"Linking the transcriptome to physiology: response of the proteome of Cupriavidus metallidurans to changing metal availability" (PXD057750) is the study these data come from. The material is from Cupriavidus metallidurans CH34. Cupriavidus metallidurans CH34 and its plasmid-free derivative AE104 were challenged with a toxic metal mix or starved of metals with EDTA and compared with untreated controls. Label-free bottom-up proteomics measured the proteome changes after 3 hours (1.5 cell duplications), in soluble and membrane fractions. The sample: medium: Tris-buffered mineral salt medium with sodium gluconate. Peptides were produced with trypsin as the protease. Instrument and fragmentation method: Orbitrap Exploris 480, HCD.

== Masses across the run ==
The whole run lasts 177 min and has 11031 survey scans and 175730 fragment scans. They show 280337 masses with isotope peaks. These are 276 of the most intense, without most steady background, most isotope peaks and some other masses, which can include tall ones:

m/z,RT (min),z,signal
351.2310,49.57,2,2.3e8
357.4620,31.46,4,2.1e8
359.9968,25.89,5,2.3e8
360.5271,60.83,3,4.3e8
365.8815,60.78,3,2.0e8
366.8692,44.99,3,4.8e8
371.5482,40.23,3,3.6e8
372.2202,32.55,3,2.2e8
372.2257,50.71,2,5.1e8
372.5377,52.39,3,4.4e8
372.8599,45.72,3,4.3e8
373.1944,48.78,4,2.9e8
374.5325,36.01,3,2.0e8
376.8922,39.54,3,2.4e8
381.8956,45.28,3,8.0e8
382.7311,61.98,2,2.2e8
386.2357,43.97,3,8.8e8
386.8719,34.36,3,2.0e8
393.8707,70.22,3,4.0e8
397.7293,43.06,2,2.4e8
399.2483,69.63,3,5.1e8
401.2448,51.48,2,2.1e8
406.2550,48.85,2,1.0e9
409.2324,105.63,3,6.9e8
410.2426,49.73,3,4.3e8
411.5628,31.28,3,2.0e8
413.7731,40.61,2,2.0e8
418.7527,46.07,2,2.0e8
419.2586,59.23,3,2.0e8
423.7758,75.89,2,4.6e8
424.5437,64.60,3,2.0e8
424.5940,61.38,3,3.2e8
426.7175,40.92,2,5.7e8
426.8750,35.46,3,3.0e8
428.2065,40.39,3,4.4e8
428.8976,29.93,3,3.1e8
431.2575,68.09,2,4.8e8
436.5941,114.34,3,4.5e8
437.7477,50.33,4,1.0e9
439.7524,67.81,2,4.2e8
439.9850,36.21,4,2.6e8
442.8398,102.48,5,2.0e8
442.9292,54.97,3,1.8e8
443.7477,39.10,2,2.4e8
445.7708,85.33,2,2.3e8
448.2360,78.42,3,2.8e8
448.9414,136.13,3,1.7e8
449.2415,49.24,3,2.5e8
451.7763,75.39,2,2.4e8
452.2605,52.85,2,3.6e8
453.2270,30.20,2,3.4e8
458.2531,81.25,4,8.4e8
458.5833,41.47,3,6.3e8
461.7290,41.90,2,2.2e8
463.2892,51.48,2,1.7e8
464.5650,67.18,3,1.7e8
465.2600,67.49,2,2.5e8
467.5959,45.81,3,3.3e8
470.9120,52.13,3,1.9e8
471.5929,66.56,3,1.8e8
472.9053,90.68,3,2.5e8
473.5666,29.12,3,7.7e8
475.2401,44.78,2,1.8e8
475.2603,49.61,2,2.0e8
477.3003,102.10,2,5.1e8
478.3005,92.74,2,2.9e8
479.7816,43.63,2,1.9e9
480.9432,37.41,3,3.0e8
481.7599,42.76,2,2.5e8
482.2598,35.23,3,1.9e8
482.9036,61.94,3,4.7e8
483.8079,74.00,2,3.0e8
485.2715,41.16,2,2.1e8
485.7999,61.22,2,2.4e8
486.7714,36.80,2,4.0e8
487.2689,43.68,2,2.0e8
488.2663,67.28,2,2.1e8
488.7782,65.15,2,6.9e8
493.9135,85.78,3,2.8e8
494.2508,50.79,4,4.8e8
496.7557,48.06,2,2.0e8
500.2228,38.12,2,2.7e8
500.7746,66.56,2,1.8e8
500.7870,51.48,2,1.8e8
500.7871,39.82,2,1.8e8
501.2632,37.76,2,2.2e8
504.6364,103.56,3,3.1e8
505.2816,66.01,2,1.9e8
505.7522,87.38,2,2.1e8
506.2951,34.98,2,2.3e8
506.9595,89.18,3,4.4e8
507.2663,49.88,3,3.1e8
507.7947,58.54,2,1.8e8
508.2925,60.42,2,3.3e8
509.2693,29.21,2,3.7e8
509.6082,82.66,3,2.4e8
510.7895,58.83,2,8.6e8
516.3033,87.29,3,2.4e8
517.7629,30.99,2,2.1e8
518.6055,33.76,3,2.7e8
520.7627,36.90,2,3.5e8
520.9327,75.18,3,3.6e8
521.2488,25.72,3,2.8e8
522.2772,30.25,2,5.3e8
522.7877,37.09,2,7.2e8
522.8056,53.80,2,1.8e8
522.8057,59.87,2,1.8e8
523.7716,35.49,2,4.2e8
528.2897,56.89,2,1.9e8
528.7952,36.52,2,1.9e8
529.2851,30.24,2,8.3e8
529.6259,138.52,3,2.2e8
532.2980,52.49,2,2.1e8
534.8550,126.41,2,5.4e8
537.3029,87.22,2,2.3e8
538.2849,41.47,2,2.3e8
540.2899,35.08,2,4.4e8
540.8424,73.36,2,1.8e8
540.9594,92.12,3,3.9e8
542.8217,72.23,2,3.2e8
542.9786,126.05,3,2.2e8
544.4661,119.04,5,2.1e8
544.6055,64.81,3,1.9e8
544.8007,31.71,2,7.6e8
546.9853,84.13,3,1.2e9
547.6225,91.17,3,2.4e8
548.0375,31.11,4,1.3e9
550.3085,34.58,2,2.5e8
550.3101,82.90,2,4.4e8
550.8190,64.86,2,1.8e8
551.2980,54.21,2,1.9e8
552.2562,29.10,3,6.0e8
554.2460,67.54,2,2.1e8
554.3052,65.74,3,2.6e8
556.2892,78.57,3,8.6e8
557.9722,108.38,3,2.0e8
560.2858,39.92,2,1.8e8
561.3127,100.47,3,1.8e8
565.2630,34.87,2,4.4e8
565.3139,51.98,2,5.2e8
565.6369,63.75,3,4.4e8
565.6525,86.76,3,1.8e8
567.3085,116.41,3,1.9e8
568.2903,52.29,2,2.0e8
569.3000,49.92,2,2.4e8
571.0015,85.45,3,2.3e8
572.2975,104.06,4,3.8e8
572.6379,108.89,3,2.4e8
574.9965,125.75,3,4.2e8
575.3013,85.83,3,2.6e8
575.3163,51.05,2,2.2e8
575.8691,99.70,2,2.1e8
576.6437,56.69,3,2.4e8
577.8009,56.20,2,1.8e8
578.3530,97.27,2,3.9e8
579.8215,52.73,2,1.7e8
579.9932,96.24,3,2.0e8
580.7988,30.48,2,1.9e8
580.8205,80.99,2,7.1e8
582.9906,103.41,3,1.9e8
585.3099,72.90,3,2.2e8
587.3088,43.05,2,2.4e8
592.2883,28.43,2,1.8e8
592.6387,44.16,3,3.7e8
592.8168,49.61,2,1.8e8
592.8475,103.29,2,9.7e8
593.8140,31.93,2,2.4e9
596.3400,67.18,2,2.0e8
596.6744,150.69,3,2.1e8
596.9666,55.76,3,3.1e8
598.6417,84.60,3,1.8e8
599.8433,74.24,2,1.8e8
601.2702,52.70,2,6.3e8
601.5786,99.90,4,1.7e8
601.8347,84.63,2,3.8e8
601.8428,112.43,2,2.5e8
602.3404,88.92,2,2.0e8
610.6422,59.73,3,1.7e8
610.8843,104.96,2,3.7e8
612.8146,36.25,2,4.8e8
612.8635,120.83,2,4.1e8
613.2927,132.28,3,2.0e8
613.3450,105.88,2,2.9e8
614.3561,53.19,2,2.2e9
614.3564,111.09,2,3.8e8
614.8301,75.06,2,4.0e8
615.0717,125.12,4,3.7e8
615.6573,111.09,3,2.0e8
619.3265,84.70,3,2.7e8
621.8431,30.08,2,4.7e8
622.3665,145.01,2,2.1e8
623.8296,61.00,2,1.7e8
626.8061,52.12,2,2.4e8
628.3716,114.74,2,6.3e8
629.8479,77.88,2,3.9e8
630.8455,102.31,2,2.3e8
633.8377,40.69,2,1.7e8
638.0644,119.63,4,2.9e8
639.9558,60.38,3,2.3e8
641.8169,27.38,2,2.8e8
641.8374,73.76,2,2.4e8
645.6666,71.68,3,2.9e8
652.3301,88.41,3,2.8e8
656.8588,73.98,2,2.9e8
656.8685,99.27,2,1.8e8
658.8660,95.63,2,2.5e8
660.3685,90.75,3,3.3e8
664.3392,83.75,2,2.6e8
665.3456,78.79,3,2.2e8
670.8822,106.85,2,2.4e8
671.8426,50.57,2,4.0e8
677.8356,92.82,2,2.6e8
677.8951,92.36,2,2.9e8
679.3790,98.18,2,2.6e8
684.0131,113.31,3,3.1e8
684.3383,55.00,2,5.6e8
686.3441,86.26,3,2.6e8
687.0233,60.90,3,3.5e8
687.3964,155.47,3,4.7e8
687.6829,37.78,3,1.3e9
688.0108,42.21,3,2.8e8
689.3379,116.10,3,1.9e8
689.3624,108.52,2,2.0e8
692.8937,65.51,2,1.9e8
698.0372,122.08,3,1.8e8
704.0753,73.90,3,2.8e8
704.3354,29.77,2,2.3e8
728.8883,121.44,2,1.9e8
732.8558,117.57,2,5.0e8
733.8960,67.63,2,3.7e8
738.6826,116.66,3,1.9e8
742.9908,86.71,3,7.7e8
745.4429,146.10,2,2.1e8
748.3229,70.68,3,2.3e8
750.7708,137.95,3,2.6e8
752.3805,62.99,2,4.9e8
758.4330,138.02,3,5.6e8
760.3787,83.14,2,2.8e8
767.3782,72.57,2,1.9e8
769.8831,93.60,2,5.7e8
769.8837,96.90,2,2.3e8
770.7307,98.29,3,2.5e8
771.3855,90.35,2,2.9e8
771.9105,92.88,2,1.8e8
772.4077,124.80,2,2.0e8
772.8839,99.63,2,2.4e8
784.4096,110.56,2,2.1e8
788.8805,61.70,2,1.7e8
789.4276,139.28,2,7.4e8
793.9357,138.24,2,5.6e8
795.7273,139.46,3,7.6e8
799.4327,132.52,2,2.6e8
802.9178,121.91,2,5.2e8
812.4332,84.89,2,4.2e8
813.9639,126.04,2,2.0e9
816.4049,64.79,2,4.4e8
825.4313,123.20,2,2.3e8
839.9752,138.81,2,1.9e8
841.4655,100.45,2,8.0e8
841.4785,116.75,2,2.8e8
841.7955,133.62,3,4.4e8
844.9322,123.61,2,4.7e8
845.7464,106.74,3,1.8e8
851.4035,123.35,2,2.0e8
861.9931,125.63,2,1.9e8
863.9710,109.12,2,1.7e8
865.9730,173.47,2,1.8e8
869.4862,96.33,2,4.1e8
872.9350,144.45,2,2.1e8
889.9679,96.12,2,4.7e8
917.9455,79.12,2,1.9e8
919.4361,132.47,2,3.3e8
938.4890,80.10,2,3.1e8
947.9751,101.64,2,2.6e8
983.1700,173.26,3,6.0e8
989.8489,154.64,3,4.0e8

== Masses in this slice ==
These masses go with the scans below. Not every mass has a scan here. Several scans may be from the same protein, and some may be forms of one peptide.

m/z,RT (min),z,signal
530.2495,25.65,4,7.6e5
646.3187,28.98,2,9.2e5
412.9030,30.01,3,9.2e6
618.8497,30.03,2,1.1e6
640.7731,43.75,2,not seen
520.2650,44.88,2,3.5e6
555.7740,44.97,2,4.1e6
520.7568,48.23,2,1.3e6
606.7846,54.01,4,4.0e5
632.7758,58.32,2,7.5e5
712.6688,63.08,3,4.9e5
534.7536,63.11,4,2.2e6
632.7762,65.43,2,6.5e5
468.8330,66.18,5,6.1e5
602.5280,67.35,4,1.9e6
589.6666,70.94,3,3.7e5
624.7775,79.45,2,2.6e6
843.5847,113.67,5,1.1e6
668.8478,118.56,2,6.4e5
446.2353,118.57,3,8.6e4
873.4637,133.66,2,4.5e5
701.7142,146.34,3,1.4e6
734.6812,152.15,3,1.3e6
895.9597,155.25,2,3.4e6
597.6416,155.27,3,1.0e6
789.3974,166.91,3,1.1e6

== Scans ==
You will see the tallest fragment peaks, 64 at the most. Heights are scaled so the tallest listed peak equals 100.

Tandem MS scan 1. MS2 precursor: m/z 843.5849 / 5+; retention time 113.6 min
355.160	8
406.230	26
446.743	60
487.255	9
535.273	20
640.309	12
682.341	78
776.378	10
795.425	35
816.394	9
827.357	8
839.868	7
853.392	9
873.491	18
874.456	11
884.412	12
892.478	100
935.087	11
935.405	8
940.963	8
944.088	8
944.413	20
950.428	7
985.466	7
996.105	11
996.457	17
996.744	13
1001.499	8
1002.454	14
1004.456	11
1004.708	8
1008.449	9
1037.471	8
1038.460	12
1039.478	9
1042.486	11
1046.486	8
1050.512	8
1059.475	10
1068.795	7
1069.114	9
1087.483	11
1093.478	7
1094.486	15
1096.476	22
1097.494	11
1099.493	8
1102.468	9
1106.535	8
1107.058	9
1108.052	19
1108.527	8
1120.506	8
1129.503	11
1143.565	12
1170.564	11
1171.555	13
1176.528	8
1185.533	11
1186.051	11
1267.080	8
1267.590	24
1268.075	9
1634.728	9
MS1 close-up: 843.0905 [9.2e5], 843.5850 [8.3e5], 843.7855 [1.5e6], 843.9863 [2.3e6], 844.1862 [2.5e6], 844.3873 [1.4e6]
Call: EAATERPFTGQYWDHWNQGIYHC(+57.02)VGC(+57.02)GTPLFESATK
Estimated probability: 60%
Other possibilities: anything else (prob. 40%)
Protein: Peptide methionine sulfoxide reductase MsrB (msrB, Q1LM82), if the peptide is right
Labelled peaks:
355.160: b4-H2O
406.230: y4
446.743: y8 2+
487.255: int PLFE
535.273: y5
640.309: b6-H2O
682.341: y6
795.425: y7
892.478: y8
985.466: b9-H2O
1170.564: b11-H2O
1185.533: b20-H2O 2+
1267.080: b21-H2O 2+
1267.590: y12
1634.728: b14-H2O

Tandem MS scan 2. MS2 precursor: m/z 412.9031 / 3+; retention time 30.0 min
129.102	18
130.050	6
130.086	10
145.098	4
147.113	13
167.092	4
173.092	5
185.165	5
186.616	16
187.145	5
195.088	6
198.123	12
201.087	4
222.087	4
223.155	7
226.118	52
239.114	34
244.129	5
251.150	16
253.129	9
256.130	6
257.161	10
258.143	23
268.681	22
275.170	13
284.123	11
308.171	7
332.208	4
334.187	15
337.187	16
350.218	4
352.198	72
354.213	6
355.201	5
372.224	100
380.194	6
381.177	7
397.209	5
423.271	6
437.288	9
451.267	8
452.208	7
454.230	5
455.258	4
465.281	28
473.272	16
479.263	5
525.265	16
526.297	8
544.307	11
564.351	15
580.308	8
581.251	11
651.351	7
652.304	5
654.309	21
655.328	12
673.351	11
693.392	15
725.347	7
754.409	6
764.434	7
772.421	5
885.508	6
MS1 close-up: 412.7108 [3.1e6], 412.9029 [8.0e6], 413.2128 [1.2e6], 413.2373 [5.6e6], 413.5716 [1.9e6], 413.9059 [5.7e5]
Call: LTHLVEATPQK
Estimated probability: 99%
Protein: GCN5-related N-acetyltransferase (Rmet_2910, Q1LJ93)
Labelled peaks:
129.102: y1-H2O
130.086: y1-NH3
145.098: int AT-CO
147.113: y1
173.092: int AT
186.616: y3 2+
187.145: a2
198.123: int PQ-CO
201.087: int EA
223.155: int HL-CO
226.118: int PQ
239.114: int TH
251.150: int HL
257.161: y2-H2O
258.143: y2-NH3
275.170: y2
334.187: b3-H2O
350.218: int HLV
352.198: b3
354.213: y3-H2O
355.201: y3-NH3
372.224: y3
437.288: a4
451.267: int THLV
455.258: y4-H2O
465.281: b4
473.272: y4
479.263: int HLVE
526.297: y5-H2O
544.307: y5
564.351: b5
673.351: y6
693.392: b6
754.409: y7-H2O
764.434: b7
772.421: y7
885.508: y8

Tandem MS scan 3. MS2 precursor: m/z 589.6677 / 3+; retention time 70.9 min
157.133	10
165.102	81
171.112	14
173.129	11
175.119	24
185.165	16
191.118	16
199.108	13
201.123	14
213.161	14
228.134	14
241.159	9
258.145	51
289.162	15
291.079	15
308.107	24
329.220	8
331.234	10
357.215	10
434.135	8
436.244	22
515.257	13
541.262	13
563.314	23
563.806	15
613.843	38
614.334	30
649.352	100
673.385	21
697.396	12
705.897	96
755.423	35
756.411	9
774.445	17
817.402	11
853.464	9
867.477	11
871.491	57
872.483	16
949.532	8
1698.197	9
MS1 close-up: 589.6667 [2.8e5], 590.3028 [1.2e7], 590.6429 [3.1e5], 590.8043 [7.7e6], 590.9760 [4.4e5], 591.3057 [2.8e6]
Call: SGIVLATGGGAVLRPENR
Estimated probability: 99%
Protein: Shikimate kinase (aroK, Q1LG48)
Labelled peaks:
171.112: int GI
175.119: y1
185.165: int IV-CO
213.161: int IV
228.134: int GAV
258.145: b3
289.162: y2
329.220: a4
357.215: b4
515.257: y4
563.314: y11 2+
613.843: y12 2+
649.352: y13 2+
705.897: y14 2+
755.423: y15 2+

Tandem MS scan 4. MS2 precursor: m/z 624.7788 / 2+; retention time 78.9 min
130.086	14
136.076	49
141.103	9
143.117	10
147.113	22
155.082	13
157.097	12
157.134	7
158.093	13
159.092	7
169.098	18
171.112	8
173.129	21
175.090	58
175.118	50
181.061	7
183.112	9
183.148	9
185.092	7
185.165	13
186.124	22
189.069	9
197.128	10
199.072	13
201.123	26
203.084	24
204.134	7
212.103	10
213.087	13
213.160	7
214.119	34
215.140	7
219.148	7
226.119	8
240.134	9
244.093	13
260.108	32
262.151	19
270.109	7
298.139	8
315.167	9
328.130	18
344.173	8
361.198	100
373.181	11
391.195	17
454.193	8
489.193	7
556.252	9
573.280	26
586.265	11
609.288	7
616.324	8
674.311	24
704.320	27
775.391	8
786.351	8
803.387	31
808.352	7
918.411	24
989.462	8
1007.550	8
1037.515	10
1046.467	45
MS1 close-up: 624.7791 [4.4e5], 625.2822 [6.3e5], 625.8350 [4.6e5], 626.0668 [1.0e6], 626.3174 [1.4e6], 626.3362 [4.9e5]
Call: AMGADVMPDWR
Estimated probability: 99%
Protein: GCN5-related N-acetyltransferase (Rmet_2910, Q1LJ93)
Labelled peaks:
158.093: y1-NH3
159.092: imm. W
175.090: a2
175.118: y1
185.092: int PD-CO
189.069: int MG
203.084: b2
213.087: int PD
244.093: int GAD
260.108: b3
344.173: y2-NH3
361.198: y2
556.252: y4-NH3
573.280: y4
704.320: y5
786.351: y6-NH3
803.387: y6
918.411: y7
989.462: y8
1046.467: y9

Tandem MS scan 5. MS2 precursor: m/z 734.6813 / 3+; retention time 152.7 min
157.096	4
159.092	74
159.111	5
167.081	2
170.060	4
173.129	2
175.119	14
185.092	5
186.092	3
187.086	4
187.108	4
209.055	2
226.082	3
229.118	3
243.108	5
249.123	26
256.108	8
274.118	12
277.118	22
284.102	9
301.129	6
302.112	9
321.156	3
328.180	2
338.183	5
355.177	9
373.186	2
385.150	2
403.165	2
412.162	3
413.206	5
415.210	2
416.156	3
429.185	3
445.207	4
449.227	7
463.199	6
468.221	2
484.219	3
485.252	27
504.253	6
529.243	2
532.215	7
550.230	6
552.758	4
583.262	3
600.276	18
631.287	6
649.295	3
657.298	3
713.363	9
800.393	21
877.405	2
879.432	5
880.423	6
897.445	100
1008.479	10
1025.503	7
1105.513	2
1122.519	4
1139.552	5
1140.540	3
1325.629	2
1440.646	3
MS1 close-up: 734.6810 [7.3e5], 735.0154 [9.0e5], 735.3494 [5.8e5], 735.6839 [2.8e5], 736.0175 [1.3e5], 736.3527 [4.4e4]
Call: FEWSVLDWNQPSIDFYR
Estimated probability: 99%
Protein: GCN5-related N-acetyltransferase (Rmet_2910, Q1LJ93)
Labelled peaks:
157.096: int PS-CO
159.092: imm. W
159.111: int SV-CO
167.081: int PS-H2O
175.119: y1
185.092: int PS
187.108: int SV
229.118: int LD
243.108: int NQ
249.123: a2
256.108: int WS-H2O
274.118: int WS
277.118: b2
301.129: int WN
302.112: int DW
321.156: y2-NH3
338.183: y2
355.177: int WSV-H2O
373.186: int WSV
413.206: int PSID
416.156: int DWN
429.185: int WNQ
449.227: y7 2+
463.199: b3
468.221: y3-NH3
485.252: y3
504.253: y8-H2O 2+
529.243: int LDWN
532.215: b4-H2O
550.230: b4
600.276: y4
631.287: b5-H2O
649.295: b5
713.363: y5
800.393: y6
877.405: b7
879.432: y7-H2O
880.423: y7-NH3
897.445: y7
1008.479: y8-NH3
1025.503: y8
1122.519: y9-NH3
1139.552: y9
1325.629: y10
1440.646: y11

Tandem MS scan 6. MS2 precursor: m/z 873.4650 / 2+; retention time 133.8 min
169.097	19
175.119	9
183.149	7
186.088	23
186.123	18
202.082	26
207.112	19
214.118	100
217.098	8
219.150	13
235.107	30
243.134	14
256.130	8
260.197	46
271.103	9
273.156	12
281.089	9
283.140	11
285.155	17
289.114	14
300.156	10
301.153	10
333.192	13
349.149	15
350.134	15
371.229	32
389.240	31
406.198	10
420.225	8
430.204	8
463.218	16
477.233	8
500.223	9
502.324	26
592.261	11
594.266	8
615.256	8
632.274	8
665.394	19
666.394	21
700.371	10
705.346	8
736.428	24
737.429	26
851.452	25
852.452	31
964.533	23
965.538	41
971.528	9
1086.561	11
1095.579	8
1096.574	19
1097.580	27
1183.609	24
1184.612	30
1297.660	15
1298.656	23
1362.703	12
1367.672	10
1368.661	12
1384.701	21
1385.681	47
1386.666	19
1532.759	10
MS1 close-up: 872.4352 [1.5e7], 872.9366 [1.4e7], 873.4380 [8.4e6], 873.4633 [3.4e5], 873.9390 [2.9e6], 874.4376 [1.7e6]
Call: GQVVYLDASLPEIWR
Estimated probability: 90%
Protein: Shikimate kinase (aroK, Q1LG48)
Labelled peaks:
175.119: y1
186.088: b2
285.155: b3
700.371: y5
971.528: y8
1086.561: y9
1362.703: y11
Another precursor seems to contribute: GGVFSNSMLDAYIELK (2+), giving b3 214.118, y2 260.197, y3 389.240, y4 502.324, y6 736.428, y7 851.452, y8 964.533, y9 1095.579

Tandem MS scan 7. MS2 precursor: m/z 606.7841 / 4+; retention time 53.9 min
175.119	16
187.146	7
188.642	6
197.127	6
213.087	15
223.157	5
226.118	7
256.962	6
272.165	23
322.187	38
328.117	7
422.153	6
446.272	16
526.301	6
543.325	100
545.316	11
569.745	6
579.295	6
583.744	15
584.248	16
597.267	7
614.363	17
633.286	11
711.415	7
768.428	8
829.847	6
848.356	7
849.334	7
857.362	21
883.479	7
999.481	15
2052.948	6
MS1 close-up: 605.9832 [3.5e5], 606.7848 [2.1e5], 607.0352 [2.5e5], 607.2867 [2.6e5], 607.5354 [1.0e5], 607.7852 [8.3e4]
Call: C(+57.02)KEC(+57.02)GSHLGHVFEDGPAPTGLR
Estimated probability: 90%
Protein: Peptide methionine sulfoxide reductase MsrB (msrB, Q1LM82)
Labelled peaks:
175.119: y1
226.118: int GPA
272.165: y5 2+
446.272: y4
526.301: y5-NH3
543.325: y5
583.744: b10 2+
584.248: b10 2+ isotope
614.363: y6
633.286: b11 2+
711.415: y7
768.428: y8
848.356: b15-H2O 2+
857.362: b15 2+

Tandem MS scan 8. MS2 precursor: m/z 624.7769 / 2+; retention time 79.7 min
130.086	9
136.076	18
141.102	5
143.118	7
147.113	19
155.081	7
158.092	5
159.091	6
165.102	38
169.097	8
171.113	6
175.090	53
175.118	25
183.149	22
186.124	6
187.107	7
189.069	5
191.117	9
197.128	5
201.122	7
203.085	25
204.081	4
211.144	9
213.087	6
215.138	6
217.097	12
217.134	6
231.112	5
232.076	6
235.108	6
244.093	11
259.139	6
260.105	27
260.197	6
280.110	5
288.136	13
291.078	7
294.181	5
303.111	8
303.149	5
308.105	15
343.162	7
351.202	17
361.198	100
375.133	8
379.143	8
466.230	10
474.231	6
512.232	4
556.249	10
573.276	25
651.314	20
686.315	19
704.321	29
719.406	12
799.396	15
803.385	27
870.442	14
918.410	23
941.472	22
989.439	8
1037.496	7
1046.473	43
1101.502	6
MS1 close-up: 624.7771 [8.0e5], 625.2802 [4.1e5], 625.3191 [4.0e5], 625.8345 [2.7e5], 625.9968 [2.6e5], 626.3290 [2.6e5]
The same precursor as scan 4. Shared peaks include scan 4's b3, y1, y2, y4, y5, y6, y7 and y9.
Call: AMGADVMPDWR
Estimated probability: 99%
Protein: GCN5-related N-acetyltransferase (Rmet_2910, Q1LJ93)
Labelled peaks:
158.092: y1-NH3
159.091: imm. W
175.090: a2
175.118: y1
189.069: int MG
203.085: b2
213.087: int PD
244.093: int GAD
260.105: b3
343.162: int GADV
361.198: y2
375.133: int MGAD
556.249: y4-NH3
573.276: y4
686.315: y5-H2O
704.321: y5
803.385: y6
918.410: y7
989.439: y8
1046.473: y9
Another precursor seems to contribute: FC(+57.02)AALGYDGFK (2+), giving y1 147.113, y2 294.181, b2 308.105, y3 351.202, b3 379.143, y4 466.230, y7 799.396, y9 941.472, y10 1101.502

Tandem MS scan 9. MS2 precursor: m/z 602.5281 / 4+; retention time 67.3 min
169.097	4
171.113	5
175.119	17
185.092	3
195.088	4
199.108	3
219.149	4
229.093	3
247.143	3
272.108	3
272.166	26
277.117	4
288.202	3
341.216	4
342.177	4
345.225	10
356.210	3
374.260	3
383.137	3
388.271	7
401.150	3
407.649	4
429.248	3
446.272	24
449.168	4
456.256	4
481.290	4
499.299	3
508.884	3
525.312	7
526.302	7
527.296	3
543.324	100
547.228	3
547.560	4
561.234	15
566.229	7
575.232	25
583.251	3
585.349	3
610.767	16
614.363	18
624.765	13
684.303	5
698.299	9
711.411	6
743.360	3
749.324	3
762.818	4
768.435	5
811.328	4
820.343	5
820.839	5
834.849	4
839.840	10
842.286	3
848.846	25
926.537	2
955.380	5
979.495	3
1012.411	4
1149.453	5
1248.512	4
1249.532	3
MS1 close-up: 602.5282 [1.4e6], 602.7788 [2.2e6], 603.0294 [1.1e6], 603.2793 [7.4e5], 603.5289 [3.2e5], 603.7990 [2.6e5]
Relative to scan 7, the neutral mass is about 17.02 Da lighter. Shared peaks include that scan's y1, y4, y5, y5 2+, y6, y7 and y8. Moved by the same mass, divided by the ion's charge: scan 7's b10 2+ to 575.232, b11 2+ to 624.765, b15 2+ to 848.846.
Call: C(+39.99)KEC(+57.02)GSHLGHVFEDGPAPTGLR
Estimated probability: 75%
Other possibilities: anything else (prob. 25%)
Protein: Peptide methionine sulfoxide reductase MsrB (msrB, Q1LM82), if the peptide is right
Labelled peaks:
169.097: int PA
171.113: int LG
175.119: y1
195.088: int GH
199.108: int PT
219.149: int VF-CO
247.143: int VF
272.108: b2
272.166: y5 2+
277.117: int FE
288.202: y2
345.225: y3
356.210: y7 2+
383.137: b3-H2O
401.150: b3
429.248: y4-NH3
446.272: y4
449.168: int FEDG
508.884: b13 3+
525.312: y5-H2O
526.302: y5-NH3
543.324: y5
547.228: b14 3+
547.560: b14 3+ isotope
566.229: b15 3+
575.232: b10 2+
614.363: y6
624.765: b11 2+
698.299: b12 2+
711.411: y7
762.818: b13 2+
768.435: y8
811.328: b14-H2O 2+
820.343: b14 2+
820.839: b14 2+ isotope
839.840: b15-H2O 2+
842.286: b7
848.846: b15 2+
955.380: b8
1149.453: b10
1248.512: b11

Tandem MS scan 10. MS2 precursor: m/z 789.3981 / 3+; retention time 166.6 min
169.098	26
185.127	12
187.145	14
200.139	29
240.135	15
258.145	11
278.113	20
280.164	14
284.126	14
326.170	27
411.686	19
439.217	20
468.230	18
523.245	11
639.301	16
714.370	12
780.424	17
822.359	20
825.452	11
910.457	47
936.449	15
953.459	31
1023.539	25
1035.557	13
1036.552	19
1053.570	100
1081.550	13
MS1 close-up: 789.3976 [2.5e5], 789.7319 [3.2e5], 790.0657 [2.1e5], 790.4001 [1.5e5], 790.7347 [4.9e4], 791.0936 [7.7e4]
Call: PAAPADSETLYNLISALAEYEK
Estimated probability: 90%
Protein: GCN5-related N-acetyltransferase (Rmet_2910, Q1LJ93)
Labelled peaks:
169.098: b2
240.135: b3
258.145: y2-H2O
284.126: int PAD
439.217: y3
639.301: y5
822.359: b9-H2O
910.457: y8
953.459: b10
1023.539: y9

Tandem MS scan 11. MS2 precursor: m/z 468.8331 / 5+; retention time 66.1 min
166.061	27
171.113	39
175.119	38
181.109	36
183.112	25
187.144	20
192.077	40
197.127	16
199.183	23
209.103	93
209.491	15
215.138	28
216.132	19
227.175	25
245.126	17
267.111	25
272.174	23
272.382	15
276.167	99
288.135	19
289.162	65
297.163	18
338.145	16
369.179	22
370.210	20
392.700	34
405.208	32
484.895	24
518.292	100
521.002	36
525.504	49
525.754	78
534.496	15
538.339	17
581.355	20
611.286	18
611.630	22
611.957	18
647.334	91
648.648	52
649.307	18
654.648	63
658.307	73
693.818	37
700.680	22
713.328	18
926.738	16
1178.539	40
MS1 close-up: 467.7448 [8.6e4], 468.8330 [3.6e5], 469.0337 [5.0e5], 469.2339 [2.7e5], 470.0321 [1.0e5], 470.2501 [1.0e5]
Call: AVAHELGRPFFDTDHEIETR
Estimated probability: 90%
Protein: Shikimate kinase (aroK, Q1LG48)
Labelled peaks:
171.113: b2
175.119: y1
276.167: y2
338.145: int AHE
392.700: y6 2+
405.208: y3
518.292: y4
611.630: y15 3+
647.334: y5
654.648: y16 3+

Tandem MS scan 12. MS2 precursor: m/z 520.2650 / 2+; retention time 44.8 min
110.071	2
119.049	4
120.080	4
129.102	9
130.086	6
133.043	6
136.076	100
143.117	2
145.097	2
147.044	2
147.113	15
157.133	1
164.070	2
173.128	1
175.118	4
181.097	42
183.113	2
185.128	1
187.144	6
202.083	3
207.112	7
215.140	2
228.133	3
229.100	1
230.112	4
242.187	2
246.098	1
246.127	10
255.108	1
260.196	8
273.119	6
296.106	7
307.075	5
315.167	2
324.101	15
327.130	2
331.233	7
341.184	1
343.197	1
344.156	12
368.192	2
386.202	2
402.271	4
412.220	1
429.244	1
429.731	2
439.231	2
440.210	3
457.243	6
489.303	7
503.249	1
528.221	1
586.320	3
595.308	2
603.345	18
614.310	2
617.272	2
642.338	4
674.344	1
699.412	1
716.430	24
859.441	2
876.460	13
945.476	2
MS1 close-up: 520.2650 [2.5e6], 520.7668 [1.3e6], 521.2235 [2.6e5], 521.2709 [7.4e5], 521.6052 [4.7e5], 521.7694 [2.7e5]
Call: YC(+57.02)INSAALK
Estimated probability: 99%
Protein: Peptide methionine sulfoxide reductase MsrB (msrB, Q1LM82)
Labelled peaks:
129.102: y1-H2O
130.086: y1-NH3
133.043: imm. C(cam)
136.076: imm. Y
147.113: y1
157.133: int AL-CO
185.128: int AL
202.083: int NS
228.133: int IN
230.112: int SAA
242.187: y2-H2O
255.108: int NSA-H2O
260.196: y2
273.119: int NSA
296.106: a2
315.167: int INS
324.101: b2
331.233: y3
343.197: int SAAL
344.156: int NSAA
386.202: int INSA
402.271: y4
429.731: y8-H2O 2+
489.303: y5
586.320: y6-NH3
603.345: y6
716.430: y7
859.441: y8-NH3
876.460: y8

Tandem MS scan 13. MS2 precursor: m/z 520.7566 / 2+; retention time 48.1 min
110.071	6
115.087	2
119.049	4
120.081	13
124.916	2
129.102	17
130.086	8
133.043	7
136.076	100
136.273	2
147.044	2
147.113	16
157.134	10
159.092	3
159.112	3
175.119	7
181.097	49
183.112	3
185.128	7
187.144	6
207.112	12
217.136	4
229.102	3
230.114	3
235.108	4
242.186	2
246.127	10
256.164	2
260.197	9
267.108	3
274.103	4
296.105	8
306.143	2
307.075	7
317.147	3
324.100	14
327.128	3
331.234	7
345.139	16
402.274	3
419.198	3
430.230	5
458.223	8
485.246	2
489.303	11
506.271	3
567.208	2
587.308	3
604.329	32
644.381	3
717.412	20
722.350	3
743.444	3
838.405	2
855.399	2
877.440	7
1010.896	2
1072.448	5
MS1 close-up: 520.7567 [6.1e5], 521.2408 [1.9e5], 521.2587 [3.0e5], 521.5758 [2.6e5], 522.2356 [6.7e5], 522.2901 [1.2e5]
Relative to scan 12, the neutral mass is about 0.98 Da heavier. Recurring here: scan 12's b2, y1, y2, y3, y4 and y5. Moved by the same mass: that scan's y6 to 604.329, y7 to 717.412, y8 to 877.440.
Call: YC(+57.02)IN(+0.98)SAALK
Estimated probability: 99%
Protein: Peptide methionine sulfoxide reductase MsrB (msrB, Q1LM82)
Labelled peaks:
129.102: y1-H2O
130.086: y1-NH3
133.043: imm. C(cam)
136.076: imm. Y
147.113: y1
157.134: int AL-CO
185.128: int AL
230.114: int SAA
242.186: y2-H2O
256.164: int AAL
260.197: y2
274.103: int N(+0.98)SA
296.105: a2
324.100: b2
331.234: y3
345.139: int N(+0.98)SAA
402.274: y4
489.303: y5
587.308: y6-NH3
604.329: y6
717.412: y7
877.440: y8

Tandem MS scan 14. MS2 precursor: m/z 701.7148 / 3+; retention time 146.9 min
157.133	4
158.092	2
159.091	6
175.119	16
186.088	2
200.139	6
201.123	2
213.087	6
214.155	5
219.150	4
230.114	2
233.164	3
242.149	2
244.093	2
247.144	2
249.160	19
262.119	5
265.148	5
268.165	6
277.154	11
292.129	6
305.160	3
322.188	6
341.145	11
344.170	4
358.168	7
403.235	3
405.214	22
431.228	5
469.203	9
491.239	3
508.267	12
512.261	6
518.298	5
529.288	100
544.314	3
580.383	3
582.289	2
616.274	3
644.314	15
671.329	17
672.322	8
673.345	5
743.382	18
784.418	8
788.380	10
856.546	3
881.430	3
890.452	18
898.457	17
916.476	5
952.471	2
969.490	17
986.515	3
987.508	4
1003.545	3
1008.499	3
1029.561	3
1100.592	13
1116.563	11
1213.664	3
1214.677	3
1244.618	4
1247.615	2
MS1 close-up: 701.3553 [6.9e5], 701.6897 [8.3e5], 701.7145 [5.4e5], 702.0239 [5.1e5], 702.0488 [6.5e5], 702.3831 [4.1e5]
Call: LAKPGLYLEDLFVDPAWR
Estimated probability: 90%
Protein: GCN5-related N-acetyltransferase (Rmet_2910, Q1LJ93)
Labelled peaks:
157.133: a2
158.092: y1-NH3
159.091: imm. W
175.119: y1
200.139: int AK
213.087: int DP
219.150: int FV-CO
247.144: int FV
249.160: int LY-CO
265.148: y4 2+
268.165: int PGL
277.154: int LY
344.170: y2-NH3
431.228: int PGLY
512.261: y4-NH3
529.288: y4
544.314: int PGLYL
580.383: b6
644.314: y5
672.322: y11-NH3 2+
743.382: y6
890.452: y7
986.515: y8-NH3
1003.545: y8
1100.592: b10
1213.664: b11
1214.677: b11 isotope
1247.615: y10

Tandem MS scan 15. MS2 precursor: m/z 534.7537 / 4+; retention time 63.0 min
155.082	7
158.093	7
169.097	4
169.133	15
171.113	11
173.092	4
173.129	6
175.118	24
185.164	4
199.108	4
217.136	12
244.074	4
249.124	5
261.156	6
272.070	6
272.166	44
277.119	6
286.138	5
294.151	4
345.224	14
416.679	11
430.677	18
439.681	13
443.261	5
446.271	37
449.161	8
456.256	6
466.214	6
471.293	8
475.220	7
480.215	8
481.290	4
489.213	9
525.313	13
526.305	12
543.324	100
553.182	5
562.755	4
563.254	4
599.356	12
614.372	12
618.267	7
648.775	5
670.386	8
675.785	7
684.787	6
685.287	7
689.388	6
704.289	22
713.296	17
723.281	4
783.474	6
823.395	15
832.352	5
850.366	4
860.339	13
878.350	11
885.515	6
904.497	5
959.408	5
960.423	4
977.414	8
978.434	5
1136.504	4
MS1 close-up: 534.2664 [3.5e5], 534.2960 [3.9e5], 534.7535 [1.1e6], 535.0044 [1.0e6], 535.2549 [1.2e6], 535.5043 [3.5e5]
Relative to scan 7, this peptide measures about 288.12 Da lighter. Shared peaks include that scan's y1, y4, y5, y5 2+ and y6. Moved by the same mass, divided by the ion's charge: that scan's b10 2+ to 439.681 (b8 2+ here), b11 2+ to 489.213 (b9 2+ here), b15 2+ to 713.296 (b13 2+ here).
Call: EC(+57.02)GSHLGHVFEDGPAPTGLR
Estimated probability: 99%
Protein: Peptide methionine sulfoxide reductase MsrB (msrB, Q1LM82)
Labelled peaks:
155.082: int GP
158.093: y1-NH3
169.097: int PA
171.113: int LG
175.118: y1
199.108: int PT
249.124: int FE-CO
272.070: b2-H2O
272.166: y5 2+
277.119: int FE
345.224: y3
430.677: b8-H2O 2+
439.681: b8 2+
446.271: y4
480.215: b9-H2O 2+
489.213: b9 2+
525.313: y5-H2O
526.305: y5-NH3
543.324: y5
553.182: b5-H2O
562.755: b10 2+
563.254: b10 2+ isotope
614.372: y6
618.267: b11-H2O 2+
675.785: b12-H2O 2+
684.787: b12 2+
685.287: b12 2+ isotope
704.289: b13-H2O 2+
713.296: b13 2+
723.281: b7-H2O
850.366: a8
860.339: b8-H2O
878.350: b8
959.408: b9-H2O
977.414: b9

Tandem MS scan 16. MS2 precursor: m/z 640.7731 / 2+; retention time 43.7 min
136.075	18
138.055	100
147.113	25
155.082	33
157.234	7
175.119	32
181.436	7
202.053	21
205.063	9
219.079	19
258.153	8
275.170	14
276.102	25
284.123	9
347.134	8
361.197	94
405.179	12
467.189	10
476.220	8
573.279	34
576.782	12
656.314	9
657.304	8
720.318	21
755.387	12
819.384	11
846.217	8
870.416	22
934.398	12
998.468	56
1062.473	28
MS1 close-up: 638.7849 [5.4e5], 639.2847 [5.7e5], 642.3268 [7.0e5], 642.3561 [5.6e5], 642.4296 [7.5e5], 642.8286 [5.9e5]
Relative to scan 4, this peptide measures about 31.99 Da heavier. The peaks in common include scan 4's y1, y2 and y4.
Call: AM(+15.99)GADVM(+15.99)PDWR
Estimated probability: 99%
Protein: GCN5-related N-acetyltransferase (Rmet_2910, Q1LJ93)
Labelled peaks:
155.082: b2-CH4SO
175.119: y1
205.063: int M(+15.99)G
219.079: b2
276.102: b3
347.134: b4
361.197: y2
476.220: y3
573.279: y4
656.314: y5-CH4SO
720.318: y5
755.387: y6-CH4SO
819.384: y6
870.416: y7-CH4SO
934.398: y7
998.468: y9-CH4SO
1062.473: y9

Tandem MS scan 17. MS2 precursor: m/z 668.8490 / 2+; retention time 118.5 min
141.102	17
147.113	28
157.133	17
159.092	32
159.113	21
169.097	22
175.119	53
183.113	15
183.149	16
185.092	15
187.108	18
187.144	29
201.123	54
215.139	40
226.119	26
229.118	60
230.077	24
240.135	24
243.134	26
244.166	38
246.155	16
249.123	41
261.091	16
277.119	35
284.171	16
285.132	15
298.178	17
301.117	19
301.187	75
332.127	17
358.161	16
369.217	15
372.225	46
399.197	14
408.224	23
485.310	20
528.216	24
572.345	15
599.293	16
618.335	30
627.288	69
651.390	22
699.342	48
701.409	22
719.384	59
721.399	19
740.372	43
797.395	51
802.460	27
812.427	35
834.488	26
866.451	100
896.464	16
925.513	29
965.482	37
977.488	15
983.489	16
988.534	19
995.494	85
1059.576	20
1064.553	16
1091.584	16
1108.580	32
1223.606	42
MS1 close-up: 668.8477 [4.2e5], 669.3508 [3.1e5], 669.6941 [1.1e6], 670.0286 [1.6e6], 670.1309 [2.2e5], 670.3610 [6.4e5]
Call: IDIEFTSWVAR
Estimated probability: 99%
Protein: S-adenosyl-L-methionine-dependent methyltransferase (Rmet_0529, Q1LR11)
Labelled peaks:
159.092: imm. W
175.119: y1
201.123: a2
229.118: b2
246.155: y2
358.161: int DIE
618.335: y5
719.384: y6
866.451: y7
977.488: y8-H2O
995.494: y8
1108.580: y9
1223.606: y10
Another precursor seems to contribute: HFDQVIGVSVLLSVDNHK (3+), giving y1 147.113, y2 284.171, b4 528.216, b5 627.288, y6 699.342, b6 740.372, b7 797.395, y7 812.427, b8 896.464, y8 925.513, b9 983.489

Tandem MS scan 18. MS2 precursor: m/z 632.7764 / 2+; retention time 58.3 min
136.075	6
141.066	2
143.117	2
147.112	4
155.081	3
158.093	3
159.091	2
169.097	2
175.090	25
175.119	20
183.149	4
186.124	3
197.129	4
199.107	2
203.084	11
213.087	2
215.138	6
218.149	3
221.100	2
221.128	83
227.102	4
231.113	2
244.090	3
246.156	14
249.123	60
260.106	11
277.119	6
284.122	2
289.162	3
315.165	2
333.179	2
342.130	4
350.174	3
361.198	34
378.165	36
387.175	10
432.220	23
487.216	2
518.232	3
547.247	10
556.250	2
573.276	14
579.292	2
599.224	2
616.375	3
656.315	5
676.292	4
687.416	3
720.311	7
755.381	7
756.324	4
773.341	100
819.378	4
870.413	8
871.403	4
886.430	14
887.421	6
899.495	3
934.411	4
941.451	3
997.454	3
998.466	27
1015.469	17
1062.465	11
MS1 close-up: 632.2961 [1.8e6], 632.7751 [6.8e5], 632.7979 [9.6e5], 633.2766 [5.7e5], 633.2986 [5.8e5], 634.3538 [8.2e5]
Compared with scan 16, the neutral mass is about 15.99 Da lighter. Recurring here: that scan's y1, y2, y4, y5, y6, y7 and y9. Shifted by that mass: scan 16's b2 to 203.084, b3 to 260.106.
Call: AMGADVM(+15.99)PDWR
Estimated probability: 99%
Protein: GCN5-related N-acetyltransferase (Rmet_2910, Q1LJ93)
Labelled peaks:
158.093: y1-NH3
159.091: imm. W
175.090: a2
175.119: y1
203.084: b2
244.090: int GAD
260.106: b3
361.198: y2
556.250: y4-NH3
573.276: y4
656.315: y5-CH4SO
720.311: y5
755.381: y6-CH4SO
819.378: y6
870.413: y7-CH4SO
934.411: y7
941.451: y8-CH4SO
998.466: y9-CH4SO
1062.465: y9
Another precursor seems to contribute: TFEIPEDGEAR (2+), giving y2 246.156, b2 249.123, b3 378.165, y4 432.220, y5 547.247, y6 676.292, y7 773.341, y8 886.430, y9 1015.469

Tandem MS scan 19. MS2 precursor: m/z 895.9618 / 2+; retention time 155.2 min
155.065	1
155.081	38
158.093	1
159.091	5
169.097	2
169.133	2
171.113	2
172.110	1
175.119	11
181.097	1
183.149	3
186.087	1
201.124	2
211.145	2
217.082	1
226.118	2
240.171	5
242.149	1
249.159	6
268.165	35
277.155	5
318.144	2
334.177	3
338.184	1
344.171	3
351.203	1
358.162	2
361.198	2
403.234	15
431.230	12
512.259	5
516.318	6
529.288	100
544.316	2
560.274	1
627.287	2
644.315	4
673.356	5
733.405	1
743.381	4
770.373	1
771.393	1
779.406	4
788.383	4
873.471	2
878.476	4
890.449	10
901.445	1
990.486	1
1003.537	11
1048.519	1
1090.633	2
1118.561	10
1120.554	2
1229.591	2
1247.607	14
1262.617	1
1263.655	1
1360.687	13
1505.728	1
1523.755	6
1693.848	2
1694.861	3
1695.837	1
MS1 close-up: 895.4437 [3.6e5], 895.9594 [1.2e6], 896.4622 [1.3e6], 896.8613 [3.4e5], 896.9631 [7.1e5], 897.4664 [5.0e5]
Relative to scan 14, the neutral mass is about 312.21 Da lighter. Shared peaks include that scan's y1, y4, y5, y6, y7, y8 and y10. Moved by the same mass: scan 14's b6 to 268.165 (b3 here), b10 to 788.383 (b7 here).
Call: PGLYLEDLFVDPAWR
Estimated probability: 99%
Protein: GCN5-related N-acetyltransferase (Rmet_2910, Q1LJ93)
Labelled peaks:
155.081: b2
158.093: y1-NH3
159.091: imm. W
169.097: int PA
171.113: int GL
175.119: y1
240.171: a3
249.159: int LY-CO
268.165: b3
277.155: int LY
334.177: int GLY
344.171: y2-NH3
358.162: int LED
361.198: y2
403.234: a4
431.230: b4
512.259: y4-NH3
516.318: a5
529.288: y4
544.316: b5
627.287: y5-NH3
644.315: y5
673.356: b6
743.381: y6
770.373: b7-H2O
788.383: b7
890.449: y7
1003.537: y8
1118.561: y9
1229.591: y10-H2O
1247.607: y10
1360.687: y11
1523.755: y12
1693.848: y14
1694.861: y14 isotope

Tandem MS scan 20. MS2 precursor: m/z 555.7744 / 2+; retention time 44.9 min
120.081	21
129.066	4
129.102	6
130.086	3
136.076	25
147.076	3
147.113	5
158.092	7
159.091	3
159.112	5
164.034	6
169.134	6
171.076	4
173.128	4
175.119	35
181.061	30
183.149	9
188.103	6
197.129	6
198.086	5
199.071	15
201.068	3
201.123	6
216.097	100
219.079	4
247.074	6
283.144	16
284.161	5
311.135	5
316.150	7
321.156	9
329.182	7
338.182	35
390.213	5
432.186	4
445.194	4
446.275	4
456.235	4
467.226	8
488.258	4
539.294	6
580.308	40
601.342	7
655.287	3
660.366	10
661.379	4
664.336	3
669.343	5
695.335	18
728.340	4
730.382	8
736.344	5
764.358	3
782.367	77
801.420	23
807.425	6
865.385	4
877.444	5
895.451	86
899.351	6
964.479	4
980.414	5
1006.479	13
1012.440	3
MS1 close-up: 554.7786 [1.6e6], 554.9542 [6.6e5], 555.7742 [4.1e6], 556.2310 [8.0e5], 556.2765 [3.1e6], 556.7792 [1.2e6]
Call: SQLSDIEYR
Estimated probability: 99%
Protein: Peptide methionine sulfoxide reductase MsrB (msrB, Q1LM82)
Labelled peaks:
136.076: imm. Y
158.092: y1-NH3
173.128: int LS-CO
175.119: y1
188.103: a2
198.086: b2-H2O
199.071: b2-NH3
201.123: int LS
216.097: b2
316.150: int LSD
321.156: y2-NH3
329.182: b3
338.182: y2
445.194: int SDIE
467.226: y3
580.308: y4
695.335: y5
764.358: y6-H2O
782.367: y6
877.444: y7-H2O
895.451: y7
1006.479: y8-NH3
Another precursor seems to contribute: MDESGAMGWK (2+), giving y1 147.113, b2 247.074, y3 390.213, y7 736.344, y8 865.385, y9 980.414

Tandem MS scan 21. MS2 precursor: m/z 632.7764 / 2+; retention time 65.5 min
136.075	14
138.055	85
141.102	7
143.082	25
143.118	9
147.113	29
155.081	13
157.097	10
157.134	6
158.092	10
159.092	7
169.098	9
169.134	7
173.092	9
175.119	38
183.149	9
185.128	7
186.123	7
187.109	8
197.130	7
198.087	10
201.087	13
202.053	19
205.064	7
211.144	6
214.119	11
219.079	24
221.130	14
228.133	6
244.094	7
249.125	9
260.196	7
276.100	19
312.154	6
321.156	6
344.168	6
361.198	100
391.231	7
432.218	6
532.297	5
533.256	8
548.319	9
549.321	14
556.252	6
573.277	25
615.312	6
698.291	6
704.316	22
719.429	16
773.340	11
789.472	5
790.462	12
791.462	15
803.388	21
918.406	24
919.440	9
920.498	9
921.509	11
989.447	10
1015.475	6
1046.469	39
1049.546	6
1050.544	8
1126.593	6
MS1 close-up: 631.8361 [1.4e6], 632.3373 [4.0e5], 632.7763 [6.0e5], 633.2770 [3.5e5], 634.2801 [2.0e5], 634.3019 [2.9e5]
The same precursor as scan 18, but 7 min later. A modification may sit on another residue here, which would move the fragments between the two sites. Recurring here: that scan's y1, y2 and y4.
Call: AM(+15.99)GADVMPDWR
Estimated probability: 99%
Protein: GCN5-related N-acetyltransferase (Rmet_2910, Q1LJ93)
Labelled peaks:
155.081: b2-CH4SO
158.092: y1-NH3
159.092: imm. W
175.119: y1
219.079: b2
244.094: int GAD
276.100: b3
344.168: y2-NH3
361.198: y2
556.252: y4-NH3
573.277: y4
704.316: y5
803.388: y6
918.406: y7
989.447: y8
1046.469: y9

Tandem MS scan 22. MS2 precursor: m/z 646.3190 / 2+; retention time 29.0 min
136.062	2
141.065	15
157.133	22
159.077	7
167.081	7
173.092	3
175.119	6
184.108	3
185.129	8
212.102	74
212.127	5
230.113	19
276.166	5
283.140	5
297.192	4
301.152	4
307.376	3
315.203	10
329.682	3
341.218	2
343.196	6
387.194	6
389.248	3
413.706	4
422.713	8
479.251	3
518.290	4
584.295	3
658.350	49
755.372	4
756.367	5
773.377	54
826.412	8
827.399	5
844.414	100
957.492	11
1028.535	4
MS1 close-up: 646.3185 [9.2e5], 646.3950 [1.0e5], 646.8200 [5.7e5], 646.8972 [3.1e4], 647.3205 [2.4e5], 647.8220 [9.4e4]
Call: no peptide assigned

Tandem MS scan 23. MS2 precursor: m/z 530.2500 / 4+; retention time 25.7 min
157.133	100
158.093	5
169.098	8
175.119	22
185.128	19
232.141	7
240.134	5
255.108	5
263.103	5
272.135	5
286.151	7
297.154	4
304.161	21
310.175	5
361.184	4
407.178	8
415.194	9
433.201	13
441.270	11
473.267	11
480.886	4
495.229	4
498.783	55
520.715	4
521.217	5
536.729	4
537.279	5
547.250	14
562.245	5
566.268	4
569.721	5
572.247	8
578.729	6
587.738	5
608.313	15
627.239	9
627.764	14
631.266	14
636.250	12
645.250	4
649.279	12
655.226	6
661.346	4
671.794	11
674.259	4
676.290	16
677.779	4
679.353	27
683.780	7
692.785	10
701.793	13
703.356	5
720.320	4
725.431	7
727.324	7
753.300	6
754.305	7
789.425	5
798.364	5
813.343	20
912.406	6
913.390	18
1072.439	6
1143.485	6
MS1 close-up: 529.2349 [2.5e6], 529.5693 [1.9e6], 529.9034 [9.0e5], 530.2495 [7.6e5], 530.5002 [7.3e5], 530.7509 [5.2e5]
Call: LATHGGAAPAQAC(+57.02)VHEGEEGR
Estimated probability: 99%
Protein: DUF3455 domain-containing protein (Rmet_4996, Q1LDB8)
Labelled peaks:
157.133: a2
158.093: y1-NH3
169.098: int AP
175.119: y1
185.128: b2
232.141: y2
240.134: int AAP
297.154: int PAQ
361.184: y3
407.178: y7 2+
536.729: y9 2+
537.279: b6
547.250: y5
572.247: y10 2+
608.313: b7
627.764: y11-NH3 2+
661.346: b8-H2O
671.794: y12 2+
676.290: y6
679.353: b8
720.320: y13 2+
813.343: y7
1072.439: y9
1143.485: y10

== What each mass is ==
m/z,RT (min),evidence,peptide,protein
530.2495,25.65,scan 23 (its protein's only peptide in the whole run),LATHGGAAPAQAC(+57.02)VHEGEEGR,DUF3455 domain-containing protein (Q1LDB8) (rests on one peptide)
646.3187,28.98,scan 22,not assigned,-
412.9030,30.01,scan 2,LTHLVEATPQK,GCN5-related N-acetyltransferase (Q1LJ93)
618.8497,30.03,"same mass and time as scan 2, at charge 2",LTHLVEATPQK,GCN5-related N-acetyltransferase (Q1LJ93)
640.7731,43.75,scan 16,AM(+15.99)GADVM(+15.99)PDWR,GCN5-related N-acetyltransferase (Q1LJ93)
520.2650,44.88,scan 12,YC(+57.02)INSAALK,msrB
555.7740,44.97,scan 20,SQLSDIEYR,msrB
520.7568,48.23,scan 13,YC(+57.02)IN(+0.98)SAALK,msrB
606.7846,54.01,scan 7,C(+57.02)KEC(+57.02)GSHLGHVFEDGPAPTGLR,msrB
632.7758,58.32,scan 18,AMGADVM(+15.99)PDWR,GCN5-related N-acetyltransferase (Q1LJ93)
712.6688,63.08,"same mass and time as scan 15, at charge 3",EC(+57.02)GSHLGHVFEDGPAPTGLR,msrB
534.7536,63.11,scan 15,EC(+57.02)GSHLGHVFEDGPAPTGLR,msrB
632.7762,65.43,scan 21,AM(+15.99)GADVMPDWR,GCN5-related N-acetyltransferase (Q1LJ93)
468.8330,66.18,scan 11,AVAHELGRPFFDTDHEIETR,aroK
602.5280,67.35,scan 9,C(+39.99)KEC(+57.02)GSHLGHVFEDGPAPTGLR (uncertain),"msrB, if the peptide is right"
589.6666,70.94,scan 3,SGIVLATGGGAVLRPENR,aroK
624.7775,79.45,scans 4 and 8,AMGADVMPDWR,GCN5-related N-acetyltransferase (Q1LJ93)
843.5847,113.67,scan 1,EAATERPFTGQYWDHWNQGIYHC(+57.02)VGC(+57.02)GTPLFESATK (uncertain),"msrB, if the peptide is right"
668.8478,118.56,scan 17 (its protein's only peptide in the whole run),IDIEFTSWVAR,S-adenosyl-L-methionine-dependent methyltransferase (Q1LR11) (rests on one peptide)
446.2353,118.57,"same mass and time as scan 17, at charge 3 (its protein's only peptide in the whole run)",IDIEFTSWVAR,S-adenosyl-L-methionine-dependent methyltransferase (Q1LR11) (rests on one peptide)
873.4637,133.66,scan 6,GQVVYLDASLPEIWR,aroK
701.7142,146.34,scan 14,LAKPGLYLEDLFVDPAWR,GCN5-related N-acetyltransferase (Q1LJ93)
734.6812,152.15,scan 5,FEWSVLDWNQPSIDFYR,GCN5-related N-acetyltransferase (Q1LJ93)
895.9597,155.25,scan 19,PGLYLEDLFVDPAWR,GCN5-related N-acetyltransferase (Q1LJ93)
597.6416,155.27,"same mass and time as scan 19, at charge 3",PGLYLEDLFVDPAWR,GCN5-related N-acetyltransferase (Q1LJ93)
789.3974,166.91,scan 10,PAAPADSETLYNLISALAEYEK,GCN5-related N-acetyltransferase (Q1LJ93)

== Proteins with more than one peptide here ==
- Scans 2, 4, 5, 8, 10, 14, 16, 18, 19 and 21: 6 peptides of GCN5-related N-acetyltransferase (Rmet_2910, Q1LJ93). These scans cover residues 8-40, 81-98 and 122-149 of its 163 residues.
- Scans 3, 6 and 11: 3 peptides of Shikimate kinase (aroK, Q1LG48). These scans cover residues 39-58, 90-107 and 114-128 of its 196 residues.
- Scans 7, 12, 13, 15 and 20: 4 peptides of Peptide methionine sulfoxide reductase MsrB (msrB, Q1LM82). These scans cover residues 12-20 and 95-125 of its 135 residues. Scans 1 and 9 may belong here too.